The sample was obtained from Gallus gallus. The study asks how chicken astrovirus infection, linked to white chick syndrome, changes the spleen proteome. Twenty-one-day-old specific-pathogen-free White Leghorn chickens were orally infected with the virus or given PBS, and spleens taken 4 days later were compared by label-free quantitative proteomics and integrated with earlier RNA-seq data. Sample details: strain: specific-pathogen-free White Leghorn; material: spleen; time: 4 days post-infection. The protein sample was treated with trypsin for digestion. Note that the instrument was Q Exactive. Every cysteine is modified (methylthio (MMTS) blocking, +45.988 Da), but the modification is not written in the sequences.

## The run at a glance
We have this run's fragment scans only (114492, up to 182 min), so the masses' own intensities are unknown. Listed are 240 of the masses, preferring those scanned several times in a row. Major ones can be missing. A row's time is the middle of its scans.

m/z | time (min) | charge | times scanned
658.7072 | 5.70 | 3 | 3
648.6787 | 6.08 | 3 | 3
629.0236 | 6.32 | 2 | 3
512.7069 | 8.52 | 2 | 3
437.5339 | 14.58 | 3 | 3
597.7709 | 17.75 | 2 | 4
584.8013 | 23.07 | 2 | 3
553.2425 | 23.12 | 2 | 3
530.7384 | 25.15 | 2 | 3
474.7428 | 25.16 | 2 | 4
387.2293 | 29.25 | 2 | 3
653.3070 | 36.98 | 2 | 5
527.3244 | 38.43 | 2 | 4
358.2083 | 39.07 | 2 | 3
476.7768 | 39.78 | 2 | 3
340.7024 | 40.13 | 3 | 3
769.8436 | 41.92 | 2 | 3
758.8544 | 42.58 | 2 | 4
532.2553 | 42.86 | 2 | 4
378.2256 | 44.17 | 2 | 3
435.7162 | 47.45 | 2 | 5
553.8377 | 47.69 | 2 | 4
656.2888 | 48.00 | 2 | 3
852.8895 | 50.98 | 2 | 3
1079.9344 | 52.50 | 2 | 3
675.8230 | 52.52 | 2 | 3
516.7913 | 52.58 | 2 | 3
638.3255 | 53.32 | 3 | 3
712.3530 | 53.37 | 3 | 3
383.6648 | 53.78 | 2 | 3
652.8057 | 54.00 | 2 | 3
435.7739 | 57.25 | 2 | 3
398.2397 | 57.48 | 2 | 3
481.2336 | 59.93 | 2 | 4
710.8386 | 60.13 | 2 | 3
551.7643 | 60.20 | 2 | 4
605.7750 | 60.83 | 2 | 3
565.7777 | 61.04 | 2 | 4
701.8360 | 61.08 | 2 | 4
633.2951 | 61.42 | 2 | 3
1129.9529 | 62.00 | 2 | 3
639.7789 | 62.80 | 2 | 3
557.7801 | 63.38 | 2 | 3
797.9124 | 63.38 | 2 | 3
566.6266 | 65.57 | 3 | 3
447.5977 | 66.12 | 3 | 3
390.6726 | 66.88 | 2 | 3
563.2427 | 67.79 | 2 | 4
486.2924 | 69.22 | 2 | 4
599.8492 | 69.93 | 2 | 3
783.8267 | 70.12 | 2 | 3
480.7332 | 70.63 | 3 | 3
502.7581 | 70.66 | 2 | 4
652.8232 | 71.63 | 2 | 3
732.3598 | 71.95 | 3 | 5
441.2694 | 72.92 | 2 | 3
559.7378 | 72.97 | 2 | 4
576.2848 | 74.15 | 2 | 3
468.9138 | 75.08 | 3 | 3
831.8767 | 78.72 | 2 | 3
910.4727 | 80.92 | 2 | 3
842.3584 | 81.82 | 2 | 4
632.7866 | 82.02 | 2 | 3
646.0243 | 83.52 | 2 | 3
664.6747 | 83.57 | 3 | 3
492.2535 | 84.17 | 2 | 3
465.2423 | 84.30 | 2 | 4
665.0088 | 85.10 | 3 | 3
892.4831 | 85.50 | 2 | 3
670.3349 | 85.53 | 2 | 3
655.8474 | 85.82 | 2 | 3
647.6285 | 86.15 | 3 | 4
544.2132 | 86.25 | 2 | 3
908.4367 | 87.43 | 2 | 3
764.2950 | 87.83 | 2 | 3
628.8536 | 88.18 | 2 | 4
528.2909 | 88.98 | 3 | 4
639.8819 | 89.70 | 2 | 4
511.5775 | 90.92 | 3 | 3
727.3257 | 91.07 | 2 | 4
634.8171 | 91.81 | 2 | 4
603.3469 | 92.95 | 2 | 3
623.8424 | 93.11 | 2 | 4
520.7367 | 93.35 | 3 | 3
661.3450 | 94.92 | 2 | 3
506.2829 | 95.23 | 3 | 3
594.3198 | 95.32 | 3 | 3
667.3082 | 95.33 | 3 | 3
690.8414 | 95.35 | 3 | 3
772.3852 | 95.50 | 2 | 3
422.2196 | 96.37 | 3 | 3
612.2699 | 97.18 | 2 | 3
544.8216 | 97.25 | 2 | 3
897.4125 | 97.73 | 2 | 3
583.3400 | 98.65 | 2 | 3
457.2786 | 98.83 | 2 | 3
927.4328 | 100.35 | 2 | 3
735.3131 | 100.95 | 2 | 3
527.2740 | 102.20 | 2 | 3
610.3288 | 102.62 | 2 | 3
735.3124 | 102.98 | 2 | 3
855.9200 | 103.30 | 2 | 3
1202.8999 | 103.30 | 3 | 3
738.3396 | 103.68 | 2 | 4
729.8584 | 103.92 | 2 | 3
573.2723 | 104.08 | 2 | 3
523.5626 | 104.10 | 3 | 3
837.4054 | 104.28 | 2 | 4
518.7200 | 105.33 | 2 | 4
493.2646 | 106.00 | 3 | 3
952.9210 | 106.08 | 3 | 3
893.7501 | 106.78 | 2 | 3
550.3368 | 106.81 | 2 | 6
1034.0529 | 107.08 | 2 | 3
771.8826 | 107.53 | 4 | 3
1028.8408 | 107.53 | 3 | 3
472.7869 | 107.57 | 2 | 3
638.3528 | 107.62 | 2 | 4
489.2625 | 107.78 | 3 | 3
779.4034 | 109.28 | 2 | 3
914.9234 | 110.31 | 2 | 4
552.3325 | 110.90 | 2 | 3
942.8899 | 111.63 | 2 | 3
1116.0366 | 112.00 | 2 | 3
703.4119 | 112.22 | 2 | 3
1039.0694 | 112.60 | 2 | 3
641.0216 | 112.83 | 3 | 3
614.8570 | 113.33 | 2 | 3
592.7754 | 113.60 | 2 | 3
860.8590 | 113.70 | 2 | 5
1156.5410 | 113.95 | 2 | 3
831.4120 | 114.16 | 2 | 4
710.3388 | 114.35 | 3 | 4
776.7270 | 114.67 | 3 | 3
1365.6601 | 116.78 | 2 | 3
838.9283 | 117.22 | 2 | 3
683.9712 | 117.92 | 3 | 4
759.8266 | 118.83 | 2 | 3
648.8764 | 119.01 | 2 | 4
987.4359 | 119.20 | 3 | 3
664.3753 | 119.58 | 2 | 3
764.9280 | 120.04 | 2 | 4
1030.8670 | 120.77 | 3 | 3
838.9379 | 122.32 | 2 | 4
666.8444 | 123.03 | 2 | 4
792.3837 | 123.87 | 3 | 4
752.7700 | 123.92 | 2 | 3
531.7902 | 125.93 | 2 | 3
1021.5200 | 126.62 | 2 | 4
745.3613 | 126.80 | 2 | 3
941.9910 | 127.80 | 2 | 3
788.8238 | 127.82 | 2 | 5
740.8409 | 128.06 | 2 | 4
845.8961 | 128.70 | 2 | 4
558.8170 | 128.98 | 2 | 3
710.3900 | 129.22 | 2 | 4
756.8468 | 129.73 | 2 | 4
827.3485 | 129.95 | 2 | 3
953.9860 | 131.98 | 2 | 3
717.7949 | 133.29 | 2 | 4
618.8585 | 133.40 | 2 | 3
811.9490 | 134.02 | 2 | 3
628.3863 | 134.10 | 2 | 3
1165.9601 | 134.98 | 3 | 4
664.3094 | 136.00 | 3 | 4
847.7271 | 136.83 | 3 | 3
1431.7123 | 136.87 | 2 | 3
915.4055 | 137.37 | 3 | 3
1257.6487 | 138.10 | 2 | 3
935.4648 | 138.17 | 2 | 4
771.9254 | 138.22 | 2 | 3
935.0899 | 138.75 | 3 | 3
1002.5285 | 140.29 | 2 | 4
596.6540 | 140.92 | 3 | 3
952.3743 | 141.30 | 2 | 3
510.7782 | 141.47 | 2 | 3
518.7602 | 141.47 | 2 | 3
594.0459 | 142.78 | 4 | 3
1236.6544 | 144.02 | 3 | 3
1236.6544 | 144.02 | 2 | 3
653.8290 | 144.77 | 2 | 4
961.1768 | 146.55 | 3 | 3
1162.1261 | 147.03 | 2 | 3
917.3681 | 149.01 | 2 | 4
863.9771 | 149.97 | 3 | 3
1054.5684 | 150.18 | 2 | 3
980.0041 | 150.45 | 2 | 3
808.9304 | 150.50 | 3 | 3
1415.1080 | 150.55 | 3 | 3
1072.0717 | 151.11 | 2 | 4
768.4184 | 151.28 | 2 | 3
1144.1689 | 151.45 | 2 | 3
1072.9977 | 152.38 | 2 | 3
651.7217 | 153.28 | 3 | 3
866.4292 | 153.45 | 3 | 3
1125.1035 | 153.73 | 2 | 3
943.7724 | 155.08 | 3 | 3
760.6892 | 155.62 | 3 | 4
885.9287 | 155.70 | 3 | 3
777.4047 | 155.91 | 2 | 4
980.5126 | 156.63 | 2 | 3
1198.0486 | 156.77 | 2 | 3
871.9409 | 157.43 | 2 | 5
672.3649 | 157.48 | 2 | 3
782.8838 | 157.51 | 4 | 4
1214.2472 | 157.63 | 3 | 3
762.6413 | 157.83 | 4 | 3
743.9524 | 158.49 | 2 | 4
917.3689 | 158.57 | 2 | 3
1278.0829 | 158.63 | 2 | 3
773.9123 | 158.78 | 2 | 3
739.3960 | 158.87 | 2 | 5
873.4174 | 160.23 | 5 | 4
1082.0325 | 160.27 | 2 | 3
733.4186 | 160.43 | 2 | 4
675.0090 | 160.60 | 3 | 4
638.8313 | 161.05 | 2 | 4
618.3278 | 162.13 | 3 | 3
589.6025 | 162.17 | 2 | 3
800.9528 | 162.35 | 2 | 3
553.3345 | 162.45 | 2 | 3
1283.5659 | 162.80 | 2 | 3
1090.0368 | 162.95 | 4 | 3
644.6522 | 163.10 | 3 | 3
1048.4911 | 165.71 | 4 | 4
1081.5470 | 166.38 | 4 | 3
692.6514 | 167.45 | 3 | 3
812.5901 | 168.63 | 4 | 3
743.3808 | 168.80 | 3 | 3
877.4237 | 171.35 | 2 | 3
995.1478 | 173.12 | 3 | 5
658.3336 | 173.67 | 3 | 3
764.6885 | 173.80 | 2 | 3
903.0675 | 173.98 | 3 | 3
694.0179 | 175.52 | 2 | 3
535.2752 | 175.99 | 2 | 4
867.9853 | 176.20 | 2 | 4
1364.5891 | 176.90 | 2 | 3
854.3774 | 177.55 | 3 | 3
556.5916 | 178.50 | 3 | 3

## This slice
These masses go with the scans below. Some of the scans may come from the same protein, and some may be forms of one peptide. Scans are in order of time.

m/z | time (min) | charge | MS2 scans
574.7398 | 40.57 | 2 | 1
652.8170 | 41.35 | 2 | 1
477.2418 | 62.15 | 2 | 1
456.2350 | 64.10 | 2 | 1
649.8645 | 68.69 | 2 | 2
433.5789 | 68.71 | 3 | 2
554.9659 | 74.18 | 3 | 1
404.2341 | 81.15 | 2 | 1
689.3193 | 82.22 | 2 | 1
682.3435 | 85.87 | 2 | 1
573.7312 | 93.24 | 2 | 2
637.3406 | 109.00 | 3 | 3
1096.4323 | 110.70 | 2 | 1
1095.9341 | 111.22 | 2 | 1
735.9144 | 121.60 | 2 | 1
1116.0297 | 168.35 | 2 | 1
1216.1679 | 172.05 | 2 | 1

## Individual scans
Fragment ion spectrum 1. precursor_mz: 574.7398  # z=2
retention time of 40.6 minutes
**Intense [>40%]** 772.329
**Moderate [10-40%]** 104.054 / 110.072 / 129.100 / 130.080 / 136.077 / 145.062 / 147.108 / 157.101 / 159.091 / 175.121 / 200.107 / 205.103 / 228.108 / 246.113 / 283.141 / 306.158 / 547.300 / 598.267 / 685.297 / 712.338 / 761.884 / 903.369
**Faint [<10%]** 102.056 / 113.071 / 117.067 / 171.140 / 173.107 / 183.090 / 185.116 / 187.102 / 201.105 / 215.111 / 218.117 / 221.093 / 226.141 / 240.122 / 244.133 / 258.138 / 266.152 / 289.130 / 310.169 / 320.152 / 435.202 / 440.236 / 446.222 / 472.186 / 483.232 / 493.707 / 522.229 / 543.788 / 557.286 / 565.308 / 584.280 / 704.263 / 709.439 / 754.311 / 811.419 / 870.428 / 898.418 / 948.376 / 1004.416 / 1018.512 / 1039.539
First choice: SGTMSSYEMR (very strong)
Source protein: Calpain-1 catalytic subunit (P00789)
Identified fragments: y6 (772.329); y7 (903.369); b3 (246.113); y5 (685.297); y1 (175.121); y2 (306.158); immonium M (104.054); y4 (598.267); immonium Y (136.077); b2 (145.062); a3 (218.117); y3 (435.202); y6-H2O (754.311); y8 (1004.416); a2 (117.067); y8-H2O^2 (493.707); y2-NH3 (289.130); immonium E (102.056)

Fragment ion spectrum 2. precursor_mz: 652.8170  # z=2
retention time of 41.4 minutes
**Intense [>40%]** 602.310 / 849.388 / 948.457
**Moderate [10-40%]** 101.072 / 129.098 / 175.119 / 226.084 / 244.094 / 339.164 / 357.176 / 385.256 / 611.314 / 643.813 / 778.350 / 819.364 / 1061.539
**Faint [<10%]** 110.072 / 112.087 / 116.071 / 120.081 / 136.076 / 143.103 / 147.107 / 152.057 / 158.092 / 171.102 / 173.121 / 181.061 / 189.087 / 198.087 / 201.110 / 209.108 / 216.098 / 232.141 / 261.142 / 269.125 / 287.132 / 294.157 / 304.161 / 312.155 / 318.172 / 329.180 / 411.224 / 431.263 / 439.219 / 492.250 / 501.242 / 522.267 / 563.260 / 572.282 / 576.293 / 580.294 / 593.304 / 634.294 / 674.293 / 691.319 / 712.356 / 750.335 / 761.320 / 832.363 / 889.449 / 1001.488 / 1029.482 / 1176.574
First choice: QDIVASQQMER (very strong)
Source protein: Carboxypeptidase A2 (CPA2, A0A8V0XSY3)
Identified fragments: y7 (849.388); y8 (948.457); y1 (175.119); y6 (778.350); b2 (244.094); b2-H2O (226.084); y9 (1061.539); b3 (357.176); precursor-H2O^2 (643.813); b3-H2O (339.164); a1 (101.072); a2 (216.098); y5 (691.319); y10 (1176.574); b4-NH3 (439.219); y4 (563.260); y1-NH3 (158.092); y7-NH3 (832.363); y9-H2O^2 (522.267); y2 (304.161); y2-NH3 (287.132); y5-NH3 (674.293); immonium R-NH3 (112.087); a3 (329.180); y6-NH3 (761.320)

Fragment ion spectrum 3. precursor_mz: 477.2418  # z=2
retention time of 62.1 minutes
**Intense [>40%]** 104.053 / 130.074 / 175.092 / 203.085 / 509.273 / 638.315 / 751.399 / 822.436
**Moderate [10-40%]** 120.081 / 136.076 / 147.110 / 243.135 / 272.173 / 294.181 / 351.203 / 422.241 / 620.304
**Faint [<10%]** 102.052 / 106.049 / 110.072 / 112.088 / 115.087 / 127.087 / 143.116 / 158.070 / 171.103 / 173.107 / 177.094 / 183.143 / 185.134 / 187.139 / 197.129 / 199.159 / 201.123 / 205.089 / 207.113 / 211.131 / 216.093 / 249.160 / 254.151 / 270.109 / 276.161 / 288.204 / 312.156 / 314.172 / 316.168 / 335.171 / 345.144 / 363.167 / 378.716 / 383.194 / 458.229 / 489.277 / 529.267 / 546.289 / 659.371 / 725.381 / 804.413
First choice: MALESAGFK (very strong)
Source protein: Calpain-1 catalytic subunit (P00789)
Identified fragments: a2 (175.092); immonium M (104.053); y7 (751.399); y8 (822.436); b2 (203.085); y5 (509.273); y6 (638.315); y1 (147.110); y3 (351.203); immonium F (120.081); y4 (422.241); y2 (294.181); y6-H2O (620.304); LE internal (243.135); b3 (316.168); SAGF internal (363.167); ALE internal (314.172)

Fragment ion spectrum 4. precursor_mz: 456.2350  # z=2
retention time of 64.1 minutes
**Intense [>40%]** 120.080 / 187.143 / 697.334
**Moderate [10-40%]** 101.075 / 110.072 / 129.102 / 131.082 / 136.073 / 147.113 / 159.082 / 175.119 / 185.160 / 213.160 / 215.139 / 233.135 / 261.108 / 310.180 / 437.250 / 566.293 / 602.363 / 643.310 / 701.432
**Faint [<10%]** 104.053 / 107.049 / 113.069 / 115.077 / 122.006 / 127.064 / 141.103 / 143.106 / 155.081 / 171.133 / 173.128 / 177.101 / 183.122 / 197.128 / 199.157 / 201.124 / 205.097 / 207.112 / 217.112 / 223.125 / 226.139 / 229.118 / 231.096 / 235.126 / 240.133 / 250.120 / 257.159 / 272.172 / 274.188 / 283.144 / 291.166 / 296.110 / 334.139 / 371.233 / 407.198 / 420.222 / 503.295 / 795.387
First choice: TIMEYVR (strong)
Source protein: Carboxypeptidase A2 (CPA2, A0A8V0XSY3)
Identified fragments: a2 (187.143); y5 (697.334); immonium Y (136.073); y1 (175.119); b2 (215.139); y4 (566.293); y3 (437.250); immonium M (104.053); y3-NH3 (420.222); y2-NH3 (257.159); b2-H2O (197.128); y2 (274.188)

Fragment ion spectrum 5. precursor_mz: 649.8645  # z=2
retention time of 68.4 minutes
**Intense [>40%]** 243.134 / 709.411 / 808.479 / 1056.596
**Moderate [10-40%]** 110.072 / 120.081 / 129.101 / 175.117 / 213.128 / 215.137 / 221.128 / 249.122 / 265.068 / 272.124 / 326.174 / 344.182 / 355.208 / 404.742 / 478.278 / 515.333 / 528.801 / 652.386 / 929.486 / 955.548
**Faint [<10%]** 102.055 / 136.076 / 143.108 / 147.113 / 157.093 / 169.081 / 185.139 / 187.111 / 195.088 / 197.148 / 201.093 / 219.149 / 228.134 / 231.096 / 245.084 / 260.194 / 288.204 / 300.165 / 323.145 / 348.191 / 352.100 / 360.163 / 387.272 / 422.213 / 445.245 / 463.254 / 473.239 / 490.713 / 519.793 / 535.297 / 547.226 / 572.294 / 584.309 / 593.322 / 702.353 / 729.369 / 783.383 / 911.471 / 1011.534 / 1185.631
First choice: LETFVGHQVLR (very strong)
Source protein: Carboxypeptidase A2 (CPA2, A0A8V0XSY3)
Identified fragments: y6 (709.411); y7 (808.479); y9 (1056.596); b2 (243.134); a2 (215.137); y8 (955.548); y1 (175.117); b3-H2O (326.174); y9^2 (528.801); TF-CO internal (221.128); b3 (344.182); y5 (652.386); TF internal (249.122); immonium F (120.081); y4 (515.333); y8^2 (478.278); immonium H (110.072); y6^2 (355.208); y7^2 (404.742); y10^2 (593.322); immonium E (102.055); y10 (1185.631); y2 (288.204); VGHQ internal (422.213); y9-H2O^2 (519.793); y3 (387.272); b4-H2O (473.239); GHQ internal (323.145); QV internal (228.134); ET internal (231.096); b9 (1011.534); TFV internal (348.191); GH internal (195.088)

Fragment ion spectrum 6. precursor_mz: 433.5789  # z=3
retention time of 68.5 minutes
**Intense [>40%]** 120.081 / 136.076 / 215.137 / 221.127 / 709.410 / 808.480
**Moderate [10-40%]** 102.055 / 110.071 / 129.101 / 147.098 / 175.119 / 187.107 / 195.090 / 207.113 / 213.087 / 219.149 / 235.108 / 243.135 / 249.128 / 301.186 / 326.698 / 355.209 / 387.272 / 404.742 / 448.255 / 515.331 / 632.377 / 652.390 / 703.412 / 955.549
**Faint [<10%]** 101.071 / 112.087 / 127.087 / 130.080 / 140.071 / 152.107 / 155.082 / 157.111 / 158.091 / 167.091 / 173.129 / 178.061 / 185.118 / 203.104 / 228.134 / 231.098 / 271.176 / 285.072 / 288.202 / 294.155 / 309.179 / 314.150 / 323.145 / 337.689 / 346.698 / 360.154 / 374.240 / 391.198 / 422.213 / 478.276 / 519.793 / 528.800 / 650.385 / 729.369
The same neutral mass as scan 5, at another charge and at about the same time. Shared peaks include that scan's y5, y6, y6^2, y7, y7^2, y8, y8^2 and y9^2.
First choice: LETFVGHQVLR (very strong)
Source protein: Carboxypeptidase A2 (CPA2, A0A8V0XSY3)
Identified fragments: y6 (709.410); immonium F (120.081); a2 (215.137); y7 (808.480); immonium H (110.071); y1 (175.119); y4 (515.331); y6^2 (355.209); y5^2 (326.698); y7^2 (404.742); b2 (243.135); y5 (652.390); immonium E (102.055); GH internal (195.090); y3 (387.272); ET-H2O internal (213.087); y8 (955.549); VGHQ internal (422.213); GHQ internal (323.145); y8^2 (478.276); y2 (288.202); y1-NH3 (158.091); immonium Q (101.071); y9^2 (528.800); ET internal (231.098); ET-CO internal (203.104); y9-H2O^2 (519.793); VGH internal (294.155); y2-NH3 (271.176); QV internal (228.134); immonium R-NH3 (112.087); y6-NH3^2 (346.698)

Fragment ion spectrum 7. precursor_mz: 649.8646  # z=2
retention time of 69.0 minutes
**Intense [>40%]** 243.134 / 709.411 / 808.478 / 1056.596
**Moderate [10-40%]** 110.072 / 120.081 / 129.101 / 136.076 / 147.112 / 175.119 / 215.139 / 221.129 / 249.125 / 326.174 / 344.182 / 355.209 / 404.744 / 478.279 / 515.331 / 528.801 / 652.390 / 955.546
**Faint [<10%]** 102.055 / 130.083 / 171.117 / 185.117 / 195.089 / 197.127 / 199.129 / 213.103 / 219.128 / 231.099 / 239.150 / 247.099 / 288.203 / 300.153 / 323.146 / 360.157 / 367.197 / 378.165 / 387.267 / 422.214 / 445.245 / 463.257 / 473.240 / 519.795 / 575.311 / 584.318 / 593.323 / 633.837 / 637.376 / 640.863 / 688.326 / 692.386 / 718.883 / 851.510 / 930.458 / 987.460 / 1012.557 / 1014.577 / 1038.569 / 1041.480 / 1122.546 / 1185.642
The same precursor as scan 5. Shared peaks include scan 5's y7, y7^2, y8, y8^2, y9, y9^2, y10 and y10^2.
First choice: LETFVGHQVLR (very strong)
Source protein: Carboxypeptidase A2 (CPA2, A0A8V0XSY3)
Identified fragments: y6 (709.411); y7 (808.478); b2 (243.134); y9 (1056.596); a2 (215.139); y8 (955.546); y9^2 (528.801); b3-H2O (326.174); b3 (344.182); immonium H (110.072); y1 (175.119); y5 (652.390); TF-CO internal (221.129); TF internal (249.125); y4 (515.331); immonium F (120.081); y7^2 (404.744); y8^2 (478.279); y6^2 (355.209); y10-H2O^2 (584.318); y10^2 (593.323); immonium E (102.055); y3 (387.267); y2 (288.203); y10 (1185.642); b4-H2O (473.240); y9-H2O^2 (519.795); ETF-H2O internal (360.157); VGHQ internal (422.214); precursor-H2O^2 (640.863); GHQ internal (323.146); ET internal (231.099); y6-NH3 (692.386); GH internal (195.089); ETF internal (378.165)

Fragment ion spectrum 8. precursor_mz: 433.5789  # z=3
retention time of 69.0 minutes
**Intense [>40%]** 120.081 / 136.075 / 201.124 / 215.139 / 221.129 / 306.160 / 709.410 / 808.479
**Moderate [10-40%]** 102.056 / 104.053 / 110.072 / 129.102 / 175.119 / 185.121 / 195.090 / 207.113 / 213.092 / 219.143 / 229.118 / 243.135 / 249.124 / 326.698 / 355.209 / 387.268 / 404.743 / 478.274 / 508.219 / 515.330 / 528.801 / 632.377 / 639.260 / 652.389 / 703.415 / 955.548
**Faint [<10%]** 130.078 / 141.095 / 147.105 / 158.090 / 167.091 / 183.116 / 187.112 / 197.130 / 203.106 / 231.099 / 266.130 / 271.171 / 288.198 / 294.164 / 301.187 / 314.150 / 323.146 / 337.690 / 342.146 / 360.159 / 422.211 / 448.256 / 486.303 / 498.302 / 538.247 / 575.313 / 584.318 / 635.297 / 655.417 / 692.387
The same precursor as scan 6. The peaks in common include scan 6's y5^2, y6, y6^2, y7, y7^2, y8, y8^2 and y9^2.
First choice: LETFVGHQVLR (very strong)
Source protein: Carboxypeptidase A2 (CPA2, A0A8V0XSY3)
Identified fragments: y6 (709.410); TF-CO internal (221.129); immonium F (120.081); a2 (215.139); y7 (808.479); y1 (175.119); y4 (515.330); TF internal (249.124); y6^2 (355.209); y7^2 (404.743); y5^2 (326.698); immonium H (110.072); y5 (652.389); b2 (243.135); immonium E (102.056); y3 (387.268); y8^2 (478.274); GH internal (195.090); y8 (955.548); y9^2 (528.801); y10-H2O^2 (584.318); y1-NH3 (158.090); GHQ internal (323.146); VGHQ internal (422.211); y4-NH3 (498.302); ET internal (231.099); y6-NH3 (692.387)

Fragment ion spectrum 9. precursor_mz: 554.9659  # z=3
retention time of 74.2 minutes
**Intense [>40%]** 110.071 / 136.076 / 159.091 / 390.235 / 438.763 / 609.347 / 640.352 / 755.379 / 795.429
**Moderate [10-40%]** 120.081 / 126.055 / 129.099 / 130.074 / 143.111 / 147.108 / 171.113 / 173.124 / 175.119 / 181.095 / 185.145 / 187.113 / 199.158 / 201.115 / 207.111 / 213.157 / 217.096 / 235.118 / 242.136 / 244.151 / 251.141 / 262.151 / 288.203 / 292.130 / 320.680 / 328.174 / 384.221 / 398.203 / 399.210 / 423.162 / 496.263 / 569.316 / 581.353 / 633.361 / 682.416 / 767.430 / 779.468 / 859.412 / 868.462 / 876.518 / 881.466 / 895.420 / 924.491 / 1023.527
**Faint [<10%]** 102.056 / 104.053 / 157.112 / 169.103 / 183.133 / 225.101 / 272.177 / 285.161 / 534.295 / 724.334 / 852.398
First choice: GNRPAIWLDAGIHSR (very strong)
Source protein: Carboxypeptidase A2 (CPA2, A0A8V0XSY3)
Identified fragments: immonium W (159.091); y7 (755.379); b6 (609.347); y6 (640.352); b7 (795.429); immonium H (110.071); a6 (581.353); y1 (175.119); y5 (569.316); y8 (868.462); y3 (399.210); a7 (767.430); b5 (496.263); y6^2 (320.680); b3 (328.174); y2 (262.151); y5^2 (285.161)

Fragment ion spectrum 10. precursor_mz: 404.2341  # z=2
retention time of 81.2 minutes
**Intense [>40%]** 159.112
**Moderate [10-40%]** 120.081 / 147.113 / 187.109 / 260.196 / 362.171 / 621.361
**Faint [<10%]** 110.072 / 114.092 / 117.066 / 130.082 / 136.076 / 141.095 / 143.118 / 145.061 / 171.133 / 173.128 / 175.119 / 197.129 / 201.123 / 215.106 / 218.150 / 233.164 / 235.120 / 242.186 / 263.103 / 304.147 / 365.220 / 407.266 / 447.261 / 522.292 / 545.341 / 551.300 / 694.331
First choice: SVVDFIK (very strong)
Source protein: Carboxypeptidase A2 (CPA2, A0A8V0XSY3)
Identified fragments: a2 (159.112); immonium F (120.081); y5 (621.361); VDF internal (362.171); y1 (147.113); b2 (187.109); y2 (260.196); y3 (407.266); y4 (522.292); DF internal (263.103); y2-H2O (242.186)

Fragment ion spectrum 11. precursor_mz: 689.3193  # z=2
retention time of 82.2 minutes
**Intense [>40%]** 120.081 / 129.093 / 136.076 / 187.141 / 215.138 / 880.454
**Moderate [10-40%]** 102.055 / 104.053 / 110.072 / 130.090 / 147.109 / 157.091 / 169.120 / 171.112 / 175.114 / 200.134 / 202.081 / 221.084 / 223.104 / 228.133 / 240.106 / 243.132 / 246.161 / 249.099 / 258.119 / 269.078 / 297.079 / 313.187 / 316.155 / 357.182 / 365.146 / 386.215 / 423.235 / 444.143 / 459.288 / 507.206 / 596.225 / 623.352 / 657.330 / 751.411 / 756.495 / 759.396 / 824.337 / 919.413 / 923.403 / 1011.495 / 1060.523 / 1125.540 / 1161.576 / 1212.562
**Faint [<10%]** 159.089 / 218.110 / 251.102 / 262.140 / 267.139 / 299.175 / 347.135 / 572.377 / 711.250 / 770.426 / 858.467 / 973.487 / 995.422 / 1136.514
First choice: NSGSLCIGVDPNR (strong)
Source protein: Carboxypeptidase A2 (CPA2, A0A8V0XSY3)
Identified fragments: y3 (386.215); b2 (202.081); y6 (657.330); y8 (919.413); y7 (770.426)

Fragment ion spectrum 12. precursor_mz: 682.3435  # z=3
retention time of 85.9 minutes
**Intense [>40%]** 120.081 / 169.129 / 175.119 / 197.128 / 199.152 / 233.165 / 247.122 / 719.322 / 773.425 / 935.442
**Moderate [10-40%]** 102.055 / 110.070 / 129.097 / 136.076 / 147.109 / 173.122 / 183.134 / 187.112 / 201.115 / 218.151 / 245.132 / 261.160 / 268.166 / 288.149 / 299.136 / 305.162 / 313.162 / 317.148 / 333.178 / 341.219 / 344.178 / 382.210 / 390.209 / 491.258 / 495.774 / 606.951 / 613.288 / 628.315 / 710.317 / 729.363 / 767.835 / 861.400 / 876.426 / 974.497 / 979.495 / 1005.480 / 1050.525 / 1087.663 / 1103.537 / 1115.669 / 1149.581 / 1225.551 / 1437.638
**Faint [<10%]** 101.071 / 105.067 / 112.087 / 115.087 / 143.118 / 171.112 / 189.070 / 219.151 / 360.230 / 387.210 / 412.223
First choice: LLPVANPDGYEFTHTTNR (very strong)
Source protein: Carboxypeptidase A2 (CPA2, A0A8V0XSY3)
Identified fragments: y12^2 (719.322); immonium F (120.081); y1 (175.119); immonium Y (136.076); immonium H (110.070); y12-H2O^2 (710.317); y12 (1437.638); TTN-H2O internal (299.136); y7 (876.426); PVA internal (268.166); y8 (1005.480); y5 (628.315); y16^3 (606.951); y6 (729.363); y4 (491.258); PVAN internal (382.210); y10^2 (613.288); y10 (1225.551); immonium E (102.055); y3 (390.209); TTN internal (317.148); y15^2 (861.400); y13-NH3^2 (767.835); immonium R-NH3 (112.087)

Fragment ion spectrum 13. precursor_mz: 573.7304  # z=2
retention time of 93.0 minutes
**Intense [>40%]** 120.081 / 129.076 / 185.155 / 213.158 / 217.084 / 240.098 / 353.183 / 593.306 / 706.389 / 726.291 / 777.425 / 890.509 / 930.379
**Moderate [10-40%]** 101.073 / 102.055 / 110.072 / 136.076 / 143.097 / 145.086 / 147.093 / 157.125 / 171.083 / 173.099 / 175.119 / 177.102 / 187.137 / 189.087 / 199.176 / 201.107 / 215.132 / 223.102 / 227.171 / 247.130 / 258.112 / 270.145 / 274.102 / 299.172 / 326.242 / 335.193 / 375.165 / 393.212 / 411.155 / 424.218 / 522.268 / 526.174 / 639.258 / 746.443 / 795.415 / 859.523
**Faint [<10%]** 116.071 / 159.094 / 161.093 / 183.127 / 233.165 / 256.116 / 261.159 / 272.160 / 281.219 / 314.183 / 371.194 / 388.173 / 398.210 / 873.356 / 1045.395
First choice: TDGFSLDSCR (very strong)
Source protein: Calpain-1 catalytic subunit (P00789)
Identified fragments: immonium F (120.081); y6 (726.291); y8 (930.379); b2 (217.084); a2 (189.087); y1 (175.119); y3 (411.155); b3 (274.102); y4 (526.174); y5 (639.258); y9 (1045.395); y7 (873.356)

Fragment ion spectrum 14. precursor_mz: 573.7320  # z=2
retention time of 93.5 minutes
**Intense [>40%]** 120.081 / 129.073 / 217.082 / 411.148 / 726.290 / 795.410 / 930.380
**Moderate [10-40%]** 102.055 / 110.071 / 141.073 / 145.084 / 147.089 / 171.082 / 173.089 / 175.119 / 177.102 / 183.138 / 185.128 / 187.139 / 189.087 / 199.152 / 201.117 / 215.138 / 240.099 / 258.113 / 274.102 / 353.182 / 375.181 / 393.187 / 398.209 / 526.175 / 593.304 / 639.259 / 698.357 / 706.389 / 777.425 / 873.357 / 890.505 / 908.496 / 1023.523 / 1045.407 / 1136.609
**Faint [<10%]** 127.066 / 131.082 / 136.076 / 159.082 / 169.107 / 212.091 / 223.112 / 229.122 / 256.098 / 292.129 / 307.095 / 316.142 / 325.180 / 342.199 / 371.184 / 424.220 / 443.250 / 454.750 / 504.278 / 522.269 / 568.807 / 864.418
The same precursor as scan 13. Shared peaks include scan 13's y1, y3, y4, y5, y6, y7, y8 and y9.
First choice: TDGFSLDSCR (very strong)
Source protein: Calpain-1 catalytic subunit (P00789)
Identified fragments: y6 (726.290); y8 (930.380); immonium F (120.081); b2 (217.082); y3 (411.148); b3 (274.102); a2 (189.087); y4 (526.175); y1 (175.119); y5 (639.259); y7 (873.357); y9 (1045.407); GFS internal (292.129)
Likely co-fragmented peptide: GTNVTLIDLPGHESLR/3 at m/z 574.64, with y4 (504.278); y6 (698.357); y7 (795.410); y8 (908.496); y9 (1023.523); y10 (1136.609)

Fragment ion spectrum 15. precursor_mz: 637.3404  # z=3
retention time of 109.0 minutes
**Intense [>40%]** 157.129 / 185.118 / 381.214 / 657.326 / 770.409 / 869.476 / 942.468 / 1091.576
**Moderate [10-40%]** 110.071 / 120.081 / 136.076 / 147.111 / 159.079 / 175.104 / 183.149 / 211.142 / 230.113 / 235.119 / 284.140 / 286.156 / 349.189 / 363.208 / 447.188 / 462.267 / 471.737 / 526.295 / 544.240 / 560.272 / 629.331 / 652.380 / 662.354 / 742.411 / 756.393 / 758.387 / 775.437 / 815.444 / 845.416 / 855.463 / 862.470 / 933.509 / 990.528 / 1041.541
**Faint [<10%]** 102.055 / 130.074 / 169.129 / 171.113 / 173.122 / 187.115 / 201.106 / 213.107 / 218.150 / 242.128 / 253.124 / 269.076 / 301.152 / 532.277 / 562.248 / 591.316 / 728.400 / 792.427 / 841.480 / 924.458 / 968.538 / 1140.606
First choice: LPPGEYIVVPSTFEPHK (very strong)
Source protein: Calpain-1 catalytic subunit (P00789)
Identified fragments: y8 (942.468); b6 (657.326); b7 (770.409); b8 (869.476); y8^2 (471.737); immonium Y (136.076); y7 (845.416); immonium H (110.071); a2 (183.149); y1 (147.111); PPGEY internal (544.240); a6 (629.331); immonium F (120.081); y6 (758.387); b2 (211.142); PGEY internal (447.188); y9 (1041.541); PGEYI internal (560.272); a7 (742.411); y8-H2O (924.458); a8 (841.480); b9 (968.538); y10 (1140.606); PSTFE internal (562.248); immonium E (102.055)

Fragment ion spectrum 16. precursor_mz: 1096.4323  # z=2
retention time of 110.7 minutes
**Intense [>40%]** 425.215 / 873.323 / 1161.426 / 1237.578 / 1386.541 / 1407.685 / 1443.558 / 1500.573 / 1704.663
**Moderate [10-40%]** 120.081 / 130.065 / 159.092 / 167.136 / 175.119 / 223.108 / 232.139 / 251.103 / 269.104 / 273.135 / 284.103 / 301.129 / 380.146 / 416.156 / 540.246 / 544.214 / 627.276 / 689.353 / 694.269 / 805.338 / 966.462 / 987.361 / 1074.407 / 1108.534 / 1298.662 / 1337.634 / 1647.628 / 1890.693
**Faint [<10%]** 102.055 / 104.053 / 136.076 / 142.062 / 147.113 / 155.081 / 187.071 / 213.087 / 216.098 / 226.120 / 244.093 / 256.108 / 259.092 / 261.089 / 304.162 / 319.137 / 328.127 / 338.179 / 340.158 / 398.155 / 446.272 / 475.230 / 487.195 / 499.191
First choice: NWDAGFGGPGASSNPCSDSYR isolated at M+1 (very strong)
Source protein: Carboxypeptidase A2 (CPA2, A0A8V0XSY3)
Identified fragments: y15 (1500.573); y13 (1386.541); y7 (873.323); y10 (1161.426); y14 (1443.558); y17 (1704.663); y3 (425.215); a2 (273.135); b2 (301.129); y1 (175.119); b3 (416.156); y9 (1074.407); y8 (987.361); immonium F (120.081); SY internal (251.103); immonium W (159.092); b2-NH3 (284.103); SY-CO internal (223.108); y16 (1647.628); y4 (540.246); b5 (544.214); b8 (805.338); y5 (627.276); DAG internal (244.093); b4 (487.195); y2 (338.179); DA internal (187.071); GAS internal (216.098); GFGG internal (319.137); immonium Y (136.076); PGA internal (226.120); GP internal (155.081)

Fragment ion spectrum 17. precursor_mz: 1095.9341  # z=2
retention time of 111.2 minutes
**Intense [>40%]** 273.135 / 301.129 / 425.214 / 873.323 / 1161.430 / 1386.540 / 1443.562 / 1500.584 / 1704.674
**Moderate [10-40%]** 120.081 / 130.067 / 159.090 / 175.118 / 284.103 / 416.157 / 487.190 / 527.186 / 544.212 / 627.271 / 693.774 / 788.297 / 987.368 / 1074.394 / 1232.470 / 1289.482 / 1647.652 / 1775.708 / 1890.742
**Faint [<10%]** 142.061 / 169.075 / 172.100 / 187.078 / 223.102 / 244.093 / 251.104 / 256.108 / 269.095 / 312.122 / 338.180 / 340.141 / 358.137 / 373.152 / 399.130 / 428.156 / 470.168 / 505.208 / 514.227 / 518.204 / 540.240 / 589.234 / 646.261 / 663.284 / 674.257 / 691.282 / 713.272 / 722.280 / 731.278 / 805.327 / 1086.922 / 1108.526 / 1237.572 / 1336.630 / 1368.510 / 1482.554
First choice: NWDAGFGGPGASSNPCSDSYR (very strong)
Source protein: Carboxypeptidase A2 (CPA2, A0A8V0XSY3)
Identified fragments: y15 (1500.584); y13 (1386.540); y7 (873.323); y10 (1161.430); y14 (1443.562); y17 (1704.674); y3 (425.214); b2 (301.129); a2 (273.135); b3 (416.157); y9 (1074.394); y16 (1647.652); y1 (175.118); y8 (987.368); y13^2 (693.774); immonium W (159.090); y18 (1775.708); b2-NH3 (284.103); y19 (1890.742); y11 (1232.470); y12 (1289.482); y5 (627.271); b5 (544.212); immonium F (120.081); b5-NH3 (527.186); b4 (487.190); b8-NH3 (788.297); b6-NH3 (674.257); precursor-H2O^2 (1086.922); y4 (540.240); b6 (691.282); b3-NH3 (399.130); b8 (805.327); b7-NH3 (731.278); y14^2 (722.280); DAG internal (244.093); PGASSN internal (514.227); y2 (338.180); WDA internal (373.152); y14-H2O^2 (713.272); b4-NH3 (470.168); a6 (663.284); SY internal (251.104)

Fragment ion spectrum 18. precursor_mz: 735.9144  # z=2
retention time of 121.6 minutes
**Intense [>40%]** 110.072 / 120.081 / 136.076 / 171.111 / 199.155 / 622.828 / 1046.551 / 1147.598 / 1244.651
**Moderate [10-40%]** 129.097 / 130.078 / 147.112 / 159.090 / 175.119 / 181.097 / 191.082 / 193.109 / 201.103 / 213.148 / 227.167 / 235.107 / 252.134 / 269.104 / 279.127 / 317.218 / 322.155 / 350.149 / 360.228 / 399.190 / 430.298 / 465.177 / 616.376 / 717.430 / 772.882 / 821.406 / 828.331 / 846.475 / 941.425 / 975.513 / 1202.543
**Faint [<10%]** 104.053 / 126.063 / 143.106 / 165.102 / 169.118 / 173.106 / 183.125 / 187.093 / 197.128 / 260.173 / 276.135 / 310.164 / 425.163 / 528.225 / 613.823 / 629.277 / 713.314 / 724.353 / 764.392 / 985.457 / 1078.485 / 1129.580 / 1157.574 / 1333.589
First choice: IIPTAEETWLGLK (very strong)
Source protein: Carboxypeptidase A2 (CPA2, A0A8V0XSY3)
Identified fragments: y11^2 (622.828); y9 (1046.551); y10 (1147.598); y11 (1244.651); y1 (147.112); y8 (975.513); y6 (717.430); y3 (317.218); y7 (846.475); immonium W (159.090); y5 (616.376); y4 (430.298); PTAE internal (399.190); y11-H2O^2 (613.823); PTAEET internal (629.277); y10-H2O (1129.580)

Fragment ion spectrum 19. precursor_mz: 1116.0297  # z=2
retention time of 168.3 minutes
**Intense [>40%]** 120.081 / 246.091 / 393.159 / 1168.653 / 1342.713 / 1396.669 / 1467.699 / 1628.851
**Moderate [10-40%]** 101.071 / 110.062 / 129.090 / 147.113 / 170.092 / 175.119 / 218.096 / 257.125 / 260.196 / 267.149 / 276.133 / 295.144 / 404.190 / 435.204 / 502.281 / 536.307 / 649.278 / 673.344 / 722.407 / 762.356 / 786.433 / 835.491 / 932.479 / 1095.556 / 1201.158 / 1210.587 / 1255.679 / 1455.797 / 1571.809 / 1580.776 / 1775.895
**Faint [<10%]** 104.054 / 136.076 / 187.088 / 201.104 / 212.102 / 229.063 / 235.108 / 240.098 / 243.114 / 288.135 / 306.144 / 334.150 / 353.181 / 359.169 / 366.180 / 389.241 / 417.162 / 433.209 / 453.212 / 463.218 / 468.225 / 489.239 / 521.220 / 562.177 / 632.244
First choice: NMFQQLAGEDMEISVFELK isolated at M+2 (very strong)
Source protein: Calpain-1 catalytic subunit (P00789)
Identified fragments: immonium F (120.081); y12 (1396.669); y13 (1467.699); b3 (393.159); b2 (246.091); y6 (722.407); y14 (1580.776); a2 (218.096); y4 (536.307); FQ internal (276.133); FQQ internal (404.190); y2 (260.196); y10 (1210.587); b5 (649.278); b6 (762.356); y9 (1095.556); QQ internal (257.125); immonium Q (101.071); y7 (835.491); y1 (147.113); b4 (521.220); y3 (389.241); b5-NH3 (632.244); SVFE internal (463.218); b2-NH3 (229.063); immonium M (104.054)

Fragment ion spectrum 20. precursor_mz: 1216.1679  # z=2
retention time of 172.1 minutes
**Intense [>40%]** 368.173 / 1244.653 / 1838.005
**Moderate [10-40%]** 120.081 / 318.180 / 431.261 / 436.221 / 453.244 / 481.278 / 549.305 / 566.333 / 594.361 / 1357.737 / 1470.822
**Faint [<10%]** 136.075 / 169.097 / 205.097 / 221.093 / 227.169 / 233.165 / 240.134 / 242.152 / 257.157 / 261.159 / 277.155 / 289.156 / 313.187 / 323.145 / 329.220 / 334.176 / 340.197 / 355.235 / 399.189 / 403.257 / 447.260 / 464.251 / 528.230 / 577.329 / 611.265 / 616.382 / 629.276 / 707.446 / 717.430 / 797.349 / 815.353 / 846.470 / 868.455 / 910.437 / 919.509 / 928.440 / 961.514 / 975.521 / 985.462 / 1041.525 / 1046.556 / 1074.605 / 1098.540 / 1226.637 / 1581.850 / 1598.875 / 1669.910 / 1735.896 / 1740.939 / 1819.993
Compared with scan 18, the neutral mass is about 960.51 Da heavier. The peaks in common include that scan's y5, y6, y7, y8, y9 and y11.
First choice: YGFLLPAAQIIPTAEETWLGLK (very strong)
Source protein: Carboxypeptidase A2 (CPA2, A0A8V0XSY3)
Identified fragments: y11 (1244.653); y17 (1838.005); immonium F (120.081); PAAQI internal (481.278); y12 (1357.737); GFL internal (318.180); PAAQII internal (594.361); y13 (1470.822); PAA internal (240.134); y14 (1598.875); b2 (221.093); y15 (1669.910); y6 (717.430); PA internal (169.097); immonium Y (136.075); y5 (616.382); y7 (846.470); PTAEE internal (528.230); y14-NH3 (1581.850); y17^2 (919.509); b9 (961.514); y8 (975.521); y9 (1046.556); FL internal (261.159); y11-H2O (1226.637); QII internal (355.235); b10 (1074.605); QI internal (242.152); PTAEET internal (629.276); AQI internal (313.187); y16 (1740.939); y17-H2O (1819.993); GF internal (205.097); PTAE internal (399.189); FL-CO internal (233.165)

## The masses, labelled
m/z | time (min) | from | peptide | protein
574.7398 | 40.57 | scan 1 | SGTMSSYEMR | Calpain-1 catalytic subunit (P00789)
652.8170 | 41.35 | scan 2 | QDIVASQQMER | CPA2
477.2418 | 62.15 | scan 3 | MALESAGFK | Calpain-1 catalytic subunit (P00789)
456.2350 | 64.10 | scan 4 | TIMEYVR | CPA2
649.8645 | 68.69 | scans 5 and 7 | LETFVGHQVLR | CPA2
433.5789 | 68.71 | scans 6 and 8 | LETFVGHQVLR | CPA2
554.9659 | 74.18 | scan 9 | GNRPAIWLDAGIHSR | CPA2
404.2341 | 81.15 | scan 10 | SVVDFIK | CPA2
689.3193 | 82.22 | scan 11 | NSGSLCIGVDPNR | CPA2
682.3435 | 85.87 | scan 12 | LLPVANPDGYEFTHTTNR | CPA2
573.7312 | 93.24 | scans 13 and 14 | TDGFSLDSCR | Calpain-1 catalytic subunit (P00789)
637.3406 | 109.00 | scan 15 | LPPGEYIVVPSTFEPHK | Calpain-1 catalytic subunit (P00789)
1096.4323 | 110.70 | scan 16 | NWDAGFGGPGASSNPCSDSYR isolated at M+1 | CPA2
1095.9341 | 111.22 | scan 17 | NWDAGFGGPGASSNPCSDSYR | CPA2
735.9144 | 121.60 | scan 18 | IIPTAEETWLGLK | CPA2
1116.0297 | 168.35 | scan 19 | NMFQQLAGEDMEISVFELK isolated at M+2 | Calpain-1 catalytic subunit (P00789)
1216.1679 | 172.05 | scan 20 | YGFLLPAAQIIPTAEETWLGLK | CPA2

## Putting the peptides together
- Scans 1, 3, 13, 14, 15 and 19: 5 peptides of Calpain-1 catalytic subunit (P00789). These scans cover residues 480-496, 540-558, 573-582 and 623-641 of its 705 residues.
- Scans 2, 4, 5, 6, 7, 8, 9, 10, 11, 12, 16, 17, 18 and 20: 10 peptides of Carboxypeptidase A2 (CPA2, A0A8V0XSY3). These scans cover residues 17-27, 102-112, 167-181, 217-234, 243-276, 288-294 and 387-415 of its 419 residues.